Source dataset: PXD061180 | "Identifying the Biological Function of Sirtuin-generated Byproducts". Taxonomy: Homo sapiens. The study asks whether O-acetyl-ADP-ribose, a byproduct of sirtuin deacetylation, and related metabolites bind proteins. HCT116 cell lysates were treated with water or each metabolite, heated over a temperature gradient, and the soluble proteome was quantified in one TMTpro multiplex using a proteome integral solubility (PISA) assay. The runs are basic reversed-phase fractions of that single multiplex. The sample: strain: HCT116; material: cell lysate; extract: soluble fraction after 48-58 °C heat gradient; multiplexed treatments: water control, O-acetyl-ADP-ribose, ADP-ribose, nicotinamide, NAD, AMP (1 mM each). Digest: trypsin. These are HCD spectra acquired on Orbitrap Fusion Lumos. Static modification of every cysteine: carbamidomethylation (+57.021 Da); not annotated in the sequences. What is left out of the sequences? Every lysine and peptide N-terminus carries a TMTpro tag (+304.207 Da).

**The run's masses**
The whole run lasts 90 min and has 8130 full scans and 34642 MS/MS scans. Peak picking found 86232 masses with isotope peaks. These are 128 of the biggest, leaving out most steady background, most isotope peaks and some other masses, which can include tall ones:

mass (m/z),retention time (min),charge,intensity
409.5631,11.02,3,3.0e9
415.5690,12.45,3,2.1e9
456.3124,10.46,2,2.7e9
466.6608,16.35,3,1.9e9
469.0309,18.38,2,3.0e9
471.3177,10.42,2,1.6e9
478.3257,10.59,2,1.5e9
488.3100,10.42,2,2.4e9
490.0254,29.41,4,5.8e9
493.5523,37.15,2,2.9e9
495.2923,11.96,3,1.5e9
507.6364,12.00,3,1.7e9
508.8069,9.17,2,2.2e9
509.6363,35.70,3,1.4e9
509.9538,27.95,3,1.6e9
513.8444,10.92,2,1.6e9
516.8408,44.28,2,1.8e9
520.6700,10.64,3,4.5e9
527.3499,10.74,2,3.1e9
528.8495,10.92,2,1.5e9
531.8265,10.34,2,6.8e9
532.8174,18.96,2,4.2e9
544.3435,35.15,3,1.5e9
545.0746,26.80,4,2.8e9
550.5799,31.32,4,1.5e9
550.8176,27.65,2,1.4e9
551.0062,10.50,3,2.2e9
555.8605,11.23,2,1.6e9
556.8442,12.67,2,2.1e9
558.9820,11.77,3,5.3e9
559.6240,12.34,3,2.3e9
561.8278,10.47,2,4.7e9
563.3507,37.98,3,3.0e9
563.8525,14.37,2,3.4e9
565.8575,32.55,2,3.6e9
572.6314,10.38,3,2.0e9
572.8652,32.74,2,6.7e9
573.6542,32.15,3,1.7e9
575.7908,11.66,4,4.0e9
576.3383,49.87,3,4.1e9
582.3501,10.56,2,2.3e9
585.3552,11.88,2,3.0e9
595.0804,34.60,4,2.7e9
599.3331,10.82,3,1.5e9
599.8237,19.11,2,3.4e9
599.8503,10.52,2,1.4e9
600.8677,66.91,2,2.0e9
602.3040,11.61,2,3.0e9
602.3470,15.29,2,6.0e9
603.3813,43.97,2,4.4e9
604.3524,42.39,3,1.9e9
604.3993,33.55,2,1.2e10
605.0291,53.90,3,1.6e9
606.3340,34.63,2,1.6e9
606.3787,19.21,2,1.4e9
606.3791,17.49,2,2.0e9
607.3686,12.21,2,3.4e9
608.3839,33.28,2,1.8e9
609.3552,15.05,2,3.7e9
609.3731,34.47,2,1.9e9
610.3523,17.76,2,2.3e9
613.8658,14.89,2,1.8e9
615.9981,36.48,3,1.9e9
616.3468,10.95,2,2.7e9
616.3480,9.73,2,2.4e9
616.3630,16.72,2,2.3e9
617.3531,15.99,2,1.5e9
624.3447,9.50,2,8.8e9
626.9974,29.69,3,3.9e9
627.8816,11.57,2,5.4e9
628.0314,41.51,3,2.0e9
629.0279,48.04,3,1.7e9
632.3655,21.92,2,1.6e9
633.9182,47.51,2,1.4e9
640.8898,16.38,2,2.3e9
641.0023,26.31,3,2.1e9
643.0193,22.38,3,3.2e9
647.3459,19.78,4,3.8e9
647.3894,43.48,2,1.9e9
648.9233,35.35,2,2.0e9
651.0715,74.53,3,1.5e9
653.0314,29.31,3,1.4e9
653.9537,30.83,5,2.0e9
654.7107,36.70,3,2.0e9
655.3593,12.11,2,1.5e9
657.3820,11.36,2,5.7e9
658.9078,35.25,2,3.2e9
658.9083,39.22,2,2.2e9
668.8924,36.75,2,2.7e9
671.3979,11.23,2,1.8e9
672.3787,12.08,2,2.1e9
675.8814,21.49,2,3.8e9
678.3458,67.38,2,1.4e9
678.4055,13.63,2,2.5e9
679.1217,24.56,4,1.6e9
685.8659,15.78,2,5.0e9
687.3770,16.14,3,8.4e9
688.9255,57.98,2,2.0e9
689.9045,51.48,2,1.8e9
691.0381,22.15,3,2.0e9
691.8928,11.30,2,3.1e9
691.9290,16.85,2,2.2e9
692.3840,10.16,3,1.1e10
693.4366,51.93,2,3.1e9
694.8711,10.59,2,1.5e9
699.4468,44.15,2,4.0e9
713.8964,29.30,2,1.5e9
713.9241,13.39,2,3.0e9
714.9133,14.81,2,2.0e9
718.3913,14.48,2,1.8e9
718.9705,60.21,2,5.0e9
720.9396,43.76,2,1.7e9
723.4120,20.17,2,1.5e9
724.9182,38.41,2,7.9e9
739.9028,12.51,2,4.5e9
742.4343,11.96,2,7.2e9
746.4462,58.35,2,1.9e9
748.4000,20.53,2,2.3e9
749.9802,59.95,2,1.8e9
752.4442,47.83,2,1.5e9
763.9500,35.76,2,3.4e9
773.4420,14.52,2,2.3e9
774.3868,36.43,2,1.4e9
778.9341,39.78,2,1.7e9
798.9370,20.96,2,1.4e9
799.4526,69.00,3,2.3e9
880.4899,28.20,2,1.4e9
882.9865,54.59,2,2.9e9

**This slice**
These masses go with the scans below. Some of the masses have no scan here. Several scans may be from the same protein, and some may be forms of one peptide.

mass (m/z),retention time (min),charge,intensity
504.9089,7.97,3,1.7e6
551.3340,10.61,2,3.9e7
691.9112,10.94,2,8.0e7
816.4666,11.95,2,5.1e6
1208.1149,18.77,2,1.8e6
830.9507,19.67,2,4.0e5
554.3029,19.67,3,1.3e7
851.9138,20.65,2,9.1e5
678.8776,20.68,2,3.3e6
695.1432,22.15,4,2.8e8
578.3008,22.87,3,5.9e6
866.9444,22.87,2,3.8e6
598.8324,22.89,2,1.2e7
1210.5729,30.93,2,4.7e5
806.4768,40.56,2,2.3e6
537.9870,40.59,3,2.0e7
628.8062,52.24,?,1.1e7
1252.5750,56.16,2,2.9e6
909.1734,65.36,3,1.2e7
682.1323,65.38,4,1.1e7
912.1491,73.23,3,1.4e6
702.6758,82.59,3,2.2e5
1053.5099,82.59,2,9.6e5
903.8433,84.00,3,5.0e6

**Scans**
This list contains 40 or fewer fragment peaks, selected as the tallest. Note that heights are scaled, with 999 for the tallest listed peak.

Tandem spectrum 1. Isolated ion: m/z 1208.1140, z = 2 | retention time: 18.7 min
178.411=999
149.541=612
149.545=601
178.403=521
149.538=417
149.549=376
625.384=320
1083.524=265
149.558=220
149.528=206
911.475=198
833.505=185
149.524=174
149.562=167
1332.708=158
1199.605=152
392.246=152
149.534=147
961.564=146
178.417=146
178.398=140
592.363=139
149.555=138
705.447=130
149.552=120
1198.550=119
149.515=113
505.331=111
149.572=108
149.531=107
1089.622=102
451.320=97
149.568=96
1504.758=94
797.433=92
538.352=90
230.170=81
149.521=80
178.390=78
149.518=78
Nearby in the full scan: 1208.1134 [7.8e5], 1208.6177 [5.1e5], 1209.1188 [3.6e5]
Match: SLSLQQQQDGDNGDSSK, high, 99%
Annotation:
- y3, 625.384
- y8, 1083.524
- y6, 911.475
- b5, 833.505
- b9, 1332.708
- prec-NH3++, 1199.605
- b1, 392.246
- b6, 961.564
- b3, 592.363
- b4, 705.447
- y9, 1198.550
- b2, 505.331
- b7, 1089.622
- y1, 451.320
- b11, 1504.758
- y5, 797.433
- y2, 538.352

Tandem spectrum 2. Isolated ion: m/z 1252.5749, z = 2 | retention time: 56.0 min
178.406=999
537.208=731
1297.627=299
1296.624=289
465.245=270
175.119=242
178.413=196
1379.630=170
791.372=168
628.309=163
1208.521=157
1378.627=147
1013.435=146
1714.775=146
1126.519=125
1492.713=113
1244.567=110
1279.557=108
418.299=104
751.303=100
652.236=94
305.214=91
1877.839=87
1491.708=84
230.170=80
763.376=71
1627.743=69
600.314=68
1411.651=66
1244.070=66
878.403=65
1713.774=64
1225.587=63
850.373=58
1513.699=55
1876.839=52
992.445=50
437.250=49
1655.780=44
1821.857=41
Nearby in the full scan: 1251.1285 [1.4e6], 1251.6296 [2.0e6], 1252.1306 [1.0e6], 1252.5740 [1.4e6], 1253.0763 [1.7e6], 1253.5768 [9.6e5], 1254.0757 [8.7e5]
Match: CYYSNTDAVIYVVDSCDR, high, 99%
Annotation:
- y4, 537.208
- y11 13C, 1297.627
- y11, 1296.624
- b1, 465.245
- y1, 175.119
- b9 13C, 1379.630
- b3, 791.372
- b2, 628.309
- b7, 1208.521
- b9, 1378.627
- y8, 1013.435
- y9, 1126.519
- b10 13C, 1492.713
- prec-NH3++ 13C, 1244.567
- b8, 1279.557
- y6, 751.303
- y5, 652.236
- whole tag, 305.214
- y16 13C, 1877.839
- b10, 1491.708
- a3, 763.376
- a2, 600.314
- y12, 1411.651
- prec-NH3++, 1244.070
- b4, 878.403
- y15, 1713.774
- y10, 1225.587
- y7, 850.373
- y16, 1876.839
- b5, 992.445
- a1, 437.250

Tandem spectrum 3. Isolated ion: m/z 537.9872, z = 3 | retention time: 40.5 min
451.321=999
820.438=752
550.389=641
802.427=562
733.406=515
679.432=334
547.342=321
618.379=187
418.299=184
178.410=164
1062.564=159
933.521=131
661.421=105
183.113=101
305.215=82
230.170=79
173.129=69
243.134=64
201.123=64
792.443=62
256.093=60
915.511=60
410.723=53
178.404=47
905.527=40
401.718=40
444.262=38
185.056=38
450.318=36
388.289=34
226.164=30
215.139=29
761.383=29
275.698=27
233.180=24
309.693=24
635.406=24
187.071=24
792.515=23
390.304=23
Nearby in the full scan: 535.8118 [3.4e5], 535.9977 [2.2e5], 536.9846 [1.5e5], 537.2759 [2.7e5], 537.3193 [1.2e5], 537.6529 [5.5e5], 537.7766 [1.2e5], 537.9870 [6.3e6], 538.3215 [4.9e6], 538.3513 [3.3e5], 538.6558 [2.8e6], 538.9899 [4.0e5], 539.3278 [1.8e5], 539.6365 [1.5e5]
Match: LEADSLEVK, high, 99%
Annotation:
- y1, 451.321
- b5, 820.438
- y2, 550.389
- b5-H2O, 802.427
- b4, 733.406
- y3, 679.432
- b2, 547.342
- b3, 618.379
- b1, 418.299
- b7, 1062.564
- b6, 933.521
- y3-H2O, 661.421
- int SL-H2O, 183.113
- whole tag, 305.215
- int SL-CO, 173.129
- int LE, 243.134
- int SL, 201.123
- a5, 792.443
- b6-H2O, 915.511
- a6, 905.527
- y1++, 226.164
- int LE-CO, 215.139
- y2++, 275.698
- int AD, 187.071
- y4, 792.515
- a1, 390.304

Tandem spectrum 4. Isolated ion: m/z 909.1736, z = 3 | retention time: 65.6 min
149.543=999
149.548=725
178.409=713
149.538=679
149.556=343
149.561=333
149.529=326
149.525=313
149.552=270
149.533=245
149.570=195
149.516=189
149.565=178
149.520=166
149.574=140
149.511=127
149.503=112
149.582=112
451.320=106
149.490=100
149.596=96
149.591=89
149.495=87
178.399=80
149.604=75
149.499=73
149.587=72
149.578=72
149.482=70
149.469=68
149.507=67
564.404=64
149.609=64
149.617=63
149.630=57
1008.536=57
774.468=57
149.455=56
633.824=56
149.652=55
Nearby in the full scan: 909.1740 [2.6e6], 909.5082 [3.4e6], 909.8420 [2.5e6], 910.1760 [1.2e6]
Match: LELNSM(ox)QEQLIQAQNTLK, low, 60%
Annotation:
- y1, 451.320
- y2, 564.404
- b6, 1008.536
- b4, 774.468

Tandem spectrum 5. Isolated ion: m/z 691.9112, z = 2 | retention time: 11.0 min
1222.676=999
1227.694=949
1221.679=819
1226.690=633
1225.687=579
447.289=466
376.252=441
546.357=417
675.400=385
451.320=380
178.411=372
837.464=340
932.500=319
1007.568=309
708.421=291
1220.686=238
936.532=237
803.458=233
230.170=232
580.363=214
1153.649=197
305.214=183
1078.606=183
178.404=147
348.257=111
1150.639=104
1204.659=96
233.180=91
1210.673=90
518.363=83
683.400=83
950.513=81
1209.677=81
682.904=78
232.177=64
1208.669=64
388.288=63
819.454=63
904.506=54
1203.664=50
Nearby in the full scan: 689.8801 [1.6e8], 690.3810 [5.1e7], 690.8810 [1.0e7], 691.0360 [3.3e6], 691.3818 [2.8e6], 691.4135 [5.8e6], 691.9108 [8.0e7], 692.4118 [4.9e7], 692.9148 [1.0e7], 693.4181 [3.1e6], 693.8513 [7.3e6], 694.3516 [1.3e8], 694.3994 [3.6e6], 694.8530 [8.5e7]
Match: AAVEQEK, high, 99%
Annotation:
- b2, 447.289
- b1, 376.252
- b3, 546.357
- b4, 675.400
- y1, 451.320
- y4, 837.464
- b6, 932.500
- y6, 1007.568
- y3, 708.421
- y5, 936.532
- b5, 803.458
- y2, 580.363
- whole tag, 305.214
- a1, 348.257
- a3, 518.363
- prec-NH3++, 683.400
- prec-H2O++, 682.904
- y4-H2O, 819.454
- a6, 904.506

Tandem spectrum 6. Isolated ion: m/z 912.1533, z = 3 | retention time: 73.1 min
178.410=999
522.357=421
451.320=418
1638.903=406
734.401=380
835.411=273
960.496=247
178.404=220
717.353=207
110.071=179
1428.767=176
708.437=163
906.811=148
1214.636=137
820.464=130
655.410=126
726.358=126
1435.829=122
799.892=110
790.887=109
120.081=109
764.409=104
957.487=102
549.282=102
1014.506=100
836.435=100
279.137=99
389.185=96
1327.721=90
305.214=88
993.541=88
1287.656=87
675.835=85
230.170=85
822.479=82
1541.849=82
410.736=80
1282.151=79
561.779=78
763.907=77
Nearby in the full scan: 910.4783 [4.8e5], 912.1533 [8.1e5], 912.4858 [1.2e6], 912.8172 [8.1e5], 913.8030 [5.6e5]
Match: FRPDNFIFGQSGAGNNWAK, fairly high, 90%
Annotation:
- y2, 522.357
- y1, 451.320
- y3, 708.437
- b4, 820.464
- imm F, 120.081
- b10++ 13C, 764.409
- whole tag, 305.214
- y6, 993.541
- y4, 822.479
- b4++, 410.736
- b10++, 763.907

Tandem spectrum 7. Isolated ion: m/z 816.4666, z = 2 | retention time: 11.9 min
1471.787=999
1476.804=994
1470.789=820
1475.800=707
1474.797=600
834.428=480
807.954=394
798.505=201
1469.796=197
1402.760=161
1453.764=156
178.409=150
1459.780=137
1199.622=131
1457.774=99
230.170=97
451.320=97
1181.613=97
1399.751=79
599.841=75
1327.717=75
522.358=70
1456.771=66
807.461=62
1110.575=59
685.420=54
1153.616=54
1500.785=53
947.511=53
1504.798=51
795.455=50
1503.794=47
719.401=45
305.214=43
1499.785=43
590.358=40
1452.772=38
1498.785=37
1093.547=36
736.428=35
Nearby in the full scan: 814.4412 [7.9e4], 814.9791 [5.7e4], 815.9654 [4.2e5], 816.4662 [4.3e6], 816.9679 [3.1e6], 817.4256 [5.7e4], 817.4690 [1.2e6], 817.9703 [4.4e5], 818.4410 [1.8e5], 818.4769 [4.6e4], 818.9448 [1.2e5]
Match: EREDLYAK, high, 99%
Annotation:
- b4, 834.428
- prec-NH3++, 807.954
- y4, 798.505
- y1, 451.320
- b7, 1181.613
- y7++, 599.841
- y2, 522.358
- prec-H2O++, 807.461
- b6, 1110.575
- y3, 685.420
- a7, 1153.616
- b5, 947.511
- b3, 719.401
- whole tag, 305.214
- b2, 590.358
- b6-NH3, 1093.547

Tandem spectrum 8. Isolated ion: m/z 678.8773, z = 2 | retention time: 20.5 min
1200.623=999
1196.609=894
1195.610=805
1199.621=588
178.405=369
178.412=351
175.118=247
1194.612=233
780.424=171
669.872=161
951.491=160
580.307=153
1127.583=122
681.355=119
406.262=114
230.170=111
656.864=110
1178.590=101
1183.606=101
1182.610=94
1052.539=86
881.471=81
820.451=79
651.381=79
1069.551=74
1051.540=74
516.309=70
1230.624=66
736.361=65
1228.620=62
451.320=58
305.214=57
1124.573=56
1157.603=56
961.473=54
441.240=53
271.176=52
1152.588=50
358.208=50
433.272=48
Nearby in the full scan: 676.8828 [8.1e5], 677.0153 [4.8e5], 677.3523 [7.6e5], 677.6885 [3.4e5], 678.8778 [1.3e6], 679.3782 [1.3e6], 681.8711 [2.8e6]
Match: TMSGVTTSLR, high, 99%
Annotation:
- y1, 175.118
- b5, 780.424
- prec-H2O++, 669.872
- y9, 951.491
- b4, 681.355
- b1, 406.262
- b8-H2O 13C, 1052.539
- b6, 881.471
- y8, 820.451
- b8, 1069.551
- b8-H2O, 1051.540
- whole tag, 305.214
- y2-NH3, 271.176
- y3-NH3, 358.208

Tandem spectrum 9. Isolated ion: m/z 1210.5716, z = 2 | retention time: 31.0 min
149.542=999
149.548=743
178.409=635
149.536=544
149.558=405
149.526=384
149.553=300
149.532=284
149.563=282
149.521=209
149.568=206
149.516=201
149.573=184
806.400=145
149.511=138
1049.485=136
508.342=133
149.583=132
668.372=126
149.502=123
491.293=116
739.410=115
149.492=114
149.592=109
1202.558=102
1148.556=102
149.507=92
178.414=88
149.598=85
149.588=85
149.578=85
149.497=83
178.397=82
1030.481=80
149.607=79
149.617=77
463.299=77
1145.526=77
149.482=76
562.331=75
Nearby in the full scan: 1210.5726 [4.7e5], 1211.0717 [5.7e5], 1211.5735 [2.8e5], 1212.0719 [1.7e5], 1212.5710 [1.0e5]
Match: WAEDNEVQNCMACGK, fairly high, 90%
Annotation:
- b4, 806.400
- b6, 1049.485
- y2, 508.342
- y3, 668.372
- b1, 491.293
- y4, 739.410
- b7, 1148.556
- y6, 1030.481
- a1, 463.299
- b2, 562.331

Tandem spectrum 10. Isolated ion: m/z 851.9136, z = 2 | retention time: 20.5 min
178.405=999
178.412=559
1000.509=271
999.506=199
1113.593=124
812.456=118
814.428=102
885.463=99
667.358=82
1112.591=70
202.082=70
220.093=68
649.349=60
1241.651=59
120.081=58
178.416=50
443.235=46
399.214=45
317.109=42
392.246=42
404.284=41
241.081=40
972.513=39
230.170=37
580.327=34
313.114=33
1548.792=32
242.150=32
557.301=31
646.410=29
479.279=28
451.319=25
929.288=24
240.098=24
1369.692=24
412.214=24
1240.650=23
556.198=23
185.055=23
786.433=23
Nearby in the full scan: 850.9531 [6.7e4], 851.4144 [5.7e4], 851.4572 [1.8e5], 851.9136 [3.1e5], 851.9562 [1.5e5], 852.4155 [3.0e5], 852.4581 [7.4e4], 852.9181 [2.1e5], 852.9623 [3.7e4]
Match: SSTSFANIQENSN, high, 99%
Annotation:
- b7, 999.506
- b5, 814.428
- b6, 885.463
- b4, 667.358
- b8, 1112.591
- y2-H2O, 202.082
- y2, 220.093
- b4-H2O, 649.349
- imm F, 120.081
- y3-NH3, 317.109
- b1, 392.246
- b3, 580.327
- b2, 479.279
- b10, 1369.692
- b9, 1240.650
- a5, 786.433

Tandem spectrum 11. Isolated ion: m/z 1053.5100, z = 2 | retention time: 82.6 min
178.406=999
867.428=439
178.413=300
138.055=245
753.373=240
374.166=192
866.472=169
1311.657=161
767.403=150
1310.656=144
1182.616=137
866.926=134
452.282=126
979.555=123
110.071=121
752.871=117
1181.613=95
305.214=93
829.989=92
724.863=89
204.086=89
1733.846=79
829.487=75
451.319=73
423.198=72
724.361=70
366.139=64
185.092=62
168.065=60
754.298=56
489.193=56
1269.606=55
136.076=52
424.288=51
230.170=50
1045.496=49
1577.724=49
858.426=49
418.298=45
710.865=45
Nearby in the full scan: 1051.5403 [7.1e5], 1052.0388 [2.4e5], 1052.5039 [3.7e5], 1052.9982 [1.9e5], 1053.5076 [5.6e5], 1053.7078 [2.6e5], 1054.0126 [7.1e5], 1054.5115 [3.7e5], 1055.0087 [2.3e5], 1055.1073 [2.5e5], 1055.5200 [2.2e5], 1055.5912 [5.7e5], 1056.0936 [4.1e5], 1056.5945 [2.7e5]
Match: FWEVISDEHGIDPSGN, high, 99%
Annotation:
- y4, 374.166
- b4, 866.472
- b8 13C, 1311.657
- b3, 767.403
- b8, 1310.656
- b7 13C, 1182.616
- b12++, 866.926
- b1, 452.282
- b5, 979.555
- imm H, 110.071
- b10++, 752.871
- b7, 1181.613
- whole tag, 305.214
- b9++ 13C, 724.863
- int HGID, 423.198
- b9++, 724.361
- y5, 489.193
- a1, 424.288

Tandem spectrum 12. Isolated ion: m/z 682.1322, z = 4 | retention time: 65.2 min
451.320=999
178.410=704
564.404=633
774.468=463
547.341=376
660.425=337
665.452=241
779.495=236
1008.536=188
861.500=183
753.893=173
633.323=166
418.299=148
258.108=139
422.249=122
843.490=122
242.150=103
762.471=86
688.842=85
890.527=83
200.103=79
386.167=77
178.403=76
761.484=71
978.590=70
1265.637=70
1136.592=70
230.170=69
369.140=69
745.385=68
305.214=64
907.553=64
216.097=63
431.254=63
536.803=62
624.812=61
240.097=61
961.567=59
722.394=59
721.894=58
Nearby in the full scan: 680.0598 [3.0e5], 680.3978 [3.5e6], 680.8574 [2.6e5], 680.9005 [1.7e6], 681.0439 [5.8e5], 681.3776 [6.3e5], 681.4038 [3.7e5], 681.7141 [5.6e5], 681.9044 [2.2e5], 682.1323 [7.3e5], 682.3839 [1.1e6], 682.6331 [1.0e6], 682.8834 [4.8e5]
Match: LELNSM(ox)QEQLIQAQNTLK, high, 99%
Annotation:
- y1, 451.320
- y2, 564.404
- b4, 774.468
- b2, 547.341
- b3, 660.425
- y3, 665.452
- y4, 779.495
- b6, 1008.536
- b5, 861.500
- b1, 418.299
- int QE, 258.108
- b5-H2O, 843.490
- int QL, 242.150
- y4-NH3, 762.471
- y5-NH3, 890.527
- int QA, 200.103
- int QEQ, 386.167
- y4-H2O, 761.484
- y6, 978.590
- b8, 1265.637
- b7, 1136.592
- whole tag, 305.214
- y5, 907.553
- int NT, 216.097
- int QE-H2O, 240.097
- y6-NH3, 961.567

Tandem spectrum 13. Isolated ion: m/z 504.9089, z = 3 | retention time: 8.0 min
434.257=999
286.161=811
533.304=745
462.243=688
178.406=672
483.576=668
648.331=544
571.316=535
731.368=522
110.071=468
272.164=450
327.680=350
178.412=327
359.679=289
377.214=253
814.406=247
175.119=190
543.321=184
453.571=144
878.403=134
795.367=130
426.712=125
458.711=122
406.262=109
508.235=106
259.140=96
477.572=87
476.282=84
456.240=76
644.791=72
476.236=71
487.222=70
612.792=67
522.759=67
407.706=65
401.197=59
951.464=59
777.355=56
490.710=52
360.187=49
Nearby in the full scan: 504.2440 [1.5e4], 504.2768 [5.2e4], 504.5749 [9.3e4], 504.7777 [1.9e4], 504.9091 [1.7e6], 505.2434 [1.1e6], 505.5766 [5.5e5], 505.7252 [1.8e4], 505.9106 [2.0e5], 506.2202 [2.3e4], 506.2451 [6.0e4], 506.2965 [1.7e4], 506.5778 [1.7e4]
Match: EHM(ox)M(ox)DGVTTR, high, 99%
Annotation:
- b1, 434.257
- b2++, 286.161
- y5, 533.304
- prec-CH4SO+++, 483.576
- y6, 648.331
- b2, 571.316
- y7-CH4SO, 731.368
- imm H, 110.071
- b3++, 359.679
- y3, 377.214
- y1, 175.119
- a2, 543.321
- y8-CH4SO, 878.403
- y7, 795.367
- a1, 406.262
- y2-NH3, 259.140
- y4, 476.282
- y7-H2O, 777.355
- b5++, 490.710
- y3-NH3, 360.187

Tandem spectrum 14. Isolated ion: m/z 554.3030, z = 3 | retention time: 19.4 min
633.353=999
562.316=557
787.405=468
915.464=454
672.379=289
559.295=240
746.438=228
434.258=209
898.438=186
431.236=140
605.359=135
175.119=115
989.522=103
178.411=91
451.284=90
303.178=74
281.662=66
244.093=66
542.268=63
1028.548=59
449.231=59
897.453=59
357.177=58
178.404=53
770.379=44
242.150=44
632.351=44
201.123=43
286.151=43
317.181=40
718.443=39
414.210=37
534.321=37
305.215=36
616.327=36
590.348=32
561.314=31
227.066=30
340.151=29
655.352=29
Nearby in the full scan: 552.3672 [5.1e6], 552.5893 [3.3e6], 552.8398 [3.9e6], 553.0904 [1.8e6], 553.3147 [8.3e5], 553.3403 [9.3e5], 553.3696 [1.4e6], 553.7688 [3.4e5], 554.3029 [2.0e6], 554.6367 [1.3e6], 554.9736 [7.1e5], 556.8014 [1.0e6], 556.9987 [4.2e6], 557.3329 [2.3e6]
Match: EQALQDLQQQR, high, 99%
Annotation:
- b3, 633.353
- b2, 562.316
- y6, 787.405
- y7, 915.464
- y5, 672.379
- y4, 559.295
- b4, 746.438
- b1, 434.258
- y7-NH3, 898.438
- y3, 431.236
- a3, 605.359
- y1, 175.119
- b6, 989.522
- y2, 303.178
- int QD, 244.093
- y4-NH3, 542.268
- y8, 1028.548
- y7-H2O++, 449.231
- y7-H2O, 897.453
- int LQD, 357.177
- y6-NH3, 770.379
- int LQ, 242.150
- y2-NH3, 286.151
- a4, 718.443
- y3-NH3, 414.210
- a2, 534.321
- whole tag, 305.215
- b3-NH3, 616.327
- y5-NH3, 655.352

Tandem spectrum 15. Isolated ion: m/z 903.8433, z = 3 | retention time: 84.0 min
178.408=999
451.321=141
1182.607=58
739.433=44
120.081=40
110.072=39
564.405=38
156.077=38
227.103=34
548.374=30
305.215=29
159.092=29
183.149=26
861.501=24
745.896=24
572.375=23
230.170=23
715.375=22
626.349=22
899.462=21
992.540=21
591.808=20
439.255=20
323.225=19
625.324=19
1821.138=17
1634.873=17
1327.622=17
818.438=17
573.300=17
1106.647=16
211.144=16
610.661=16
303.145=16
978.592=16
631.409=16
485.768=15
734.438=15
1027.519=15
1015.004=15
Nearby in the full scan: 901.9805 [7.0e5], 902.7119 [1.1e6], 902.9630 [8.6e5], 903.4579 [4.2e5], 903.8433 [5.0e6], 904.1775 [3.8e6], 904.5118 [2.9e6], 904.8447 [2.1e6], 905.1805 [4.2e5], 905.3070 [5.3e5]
Against scan 12, this peptide measures about 15.99 Da lighter. The peaks in common include that scan's b5, y1, y2 and y6. Moved by the same mass: that scan's b6 to 992.540.
Match: LELNSMQEQLIQAQNTLK, fairly high, 90%
Annotation:
- y1, 451.321
- y2, 564.405
- whole tag, 305.215
- b5, 861.501
- b6, 992.540
- y7, 1106.647
- y6, 978.592

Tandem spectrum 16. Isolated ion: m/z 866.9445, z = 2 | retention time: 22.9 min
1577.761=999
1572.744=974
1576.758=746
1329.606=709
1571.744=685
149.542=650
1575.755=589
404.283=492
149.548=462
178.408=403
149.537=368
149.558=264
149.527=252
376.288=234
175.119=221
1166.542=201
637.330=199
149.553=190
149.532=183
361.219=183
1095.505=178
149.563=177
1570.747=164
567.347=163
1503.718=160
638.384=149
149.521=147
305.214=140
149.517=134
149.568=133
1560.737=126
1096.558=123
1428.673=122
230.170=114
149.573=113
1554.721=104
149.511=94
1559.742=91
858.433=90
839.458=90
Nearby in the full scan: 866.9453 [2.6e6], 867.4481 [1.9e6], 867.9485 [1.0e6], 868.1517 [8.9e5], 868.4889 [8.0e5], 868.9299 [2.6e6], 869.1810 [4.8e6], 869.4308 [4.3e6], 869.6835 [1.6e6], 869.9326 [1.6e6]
Match: VYASNQEFESVR, high, 99%
Annotation:
- y11, 1329.606
- b1, 404.283
- a1, 376.288
- y1, 175.119
- y10, 1166.542
- y5, 637.330
- y3, 361.219
- y9, 1095.505
- b2, 567.347
- b3, 638.384
- whole tag, 305.214
- b7, 1096.558
- prec-NH3++, 858.433
- b5, 839.458

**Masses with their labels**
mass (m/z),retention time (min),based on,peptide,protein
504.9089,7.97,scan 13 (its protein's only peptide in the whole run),EHM(ox)M(ox)DGVTTR,PRKCA (rests on one peptide)
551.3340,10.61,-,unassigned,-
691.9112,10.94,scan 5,AAVEQEK,EEA1
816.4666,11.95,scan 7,EREDLYAK,EEA1
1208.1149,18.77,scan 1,SLSLQQQQDGDNGDSSK,USP47
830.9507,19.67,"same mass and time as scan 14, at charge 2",EQALQDLQQQR,EEA1
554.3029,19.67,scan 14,EQALQDLQQQR,EEA1
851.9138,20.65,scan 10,SSTSFANIQENSN,OSTM1
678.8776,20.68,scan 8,TMSGVTTSLR,TUBB3 (or a close relative)
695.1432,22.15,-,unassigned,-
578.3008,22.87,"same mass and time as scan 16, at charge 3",VYASNQEFESVR,USP47
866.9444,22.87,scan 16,VYASNQEFESVR,USP47
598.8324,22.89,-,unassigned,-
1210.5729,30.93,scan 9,WAEDNEVQNCMACGK,EEA1
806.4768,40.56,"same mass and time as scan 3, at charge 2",LEADSLEVK,EEA1
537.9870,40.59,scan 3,LEADSLEVK,EEA1
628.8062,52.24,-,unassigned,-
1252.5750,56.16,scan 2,CYYSNTDAVIYVVDSCDR,ARL1
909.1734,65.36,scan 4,LELNSM(ox)QEQLIQAQNTLK (uncertain),"EEA1, if the peptide is right"
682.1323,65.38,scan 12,LELNSM(ox)QEQLIQAQNTLK,EEA1
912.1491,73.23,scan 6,FRPDNFIFGQSGAGNNWAK,TUBB3
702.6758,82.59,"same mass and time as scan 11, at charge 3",FWEVISDEHGIDPSGN,TUBB3
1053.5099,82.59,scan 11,FWEVISDEHGIDPSGN,TUBB3
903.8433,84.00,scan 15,LELNSMQEQLIQAQNTLK,EEA1

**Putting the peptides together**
- Scans 1 and 16: 2 peptides of Ubiquitin carboxyl-terminal hydrolase 47 (USP47, Q96K76). These scans cover residues 882-898 and 1085-1096 of its 1375 residues.
- Scans 3, 5, 7, 9, 12, 14 and 15: 6 peptides of Early endosome antigen 1 (EEA1, Q15075). These scans cover residues 545-552, 735-743, 747-757, 931-948, 1184-1190 and 1349-1363 of its 1411 residues. Scan 4 may belong here too.
- Scans 6, 8 and 11: 3 peptides of Tubulin beta-3 chain (TUBB3, Q13509). These scans cover residues 20-35, 85-103 and 232-241 of its 450 residues. 1 of the peptides could also come from a close relative.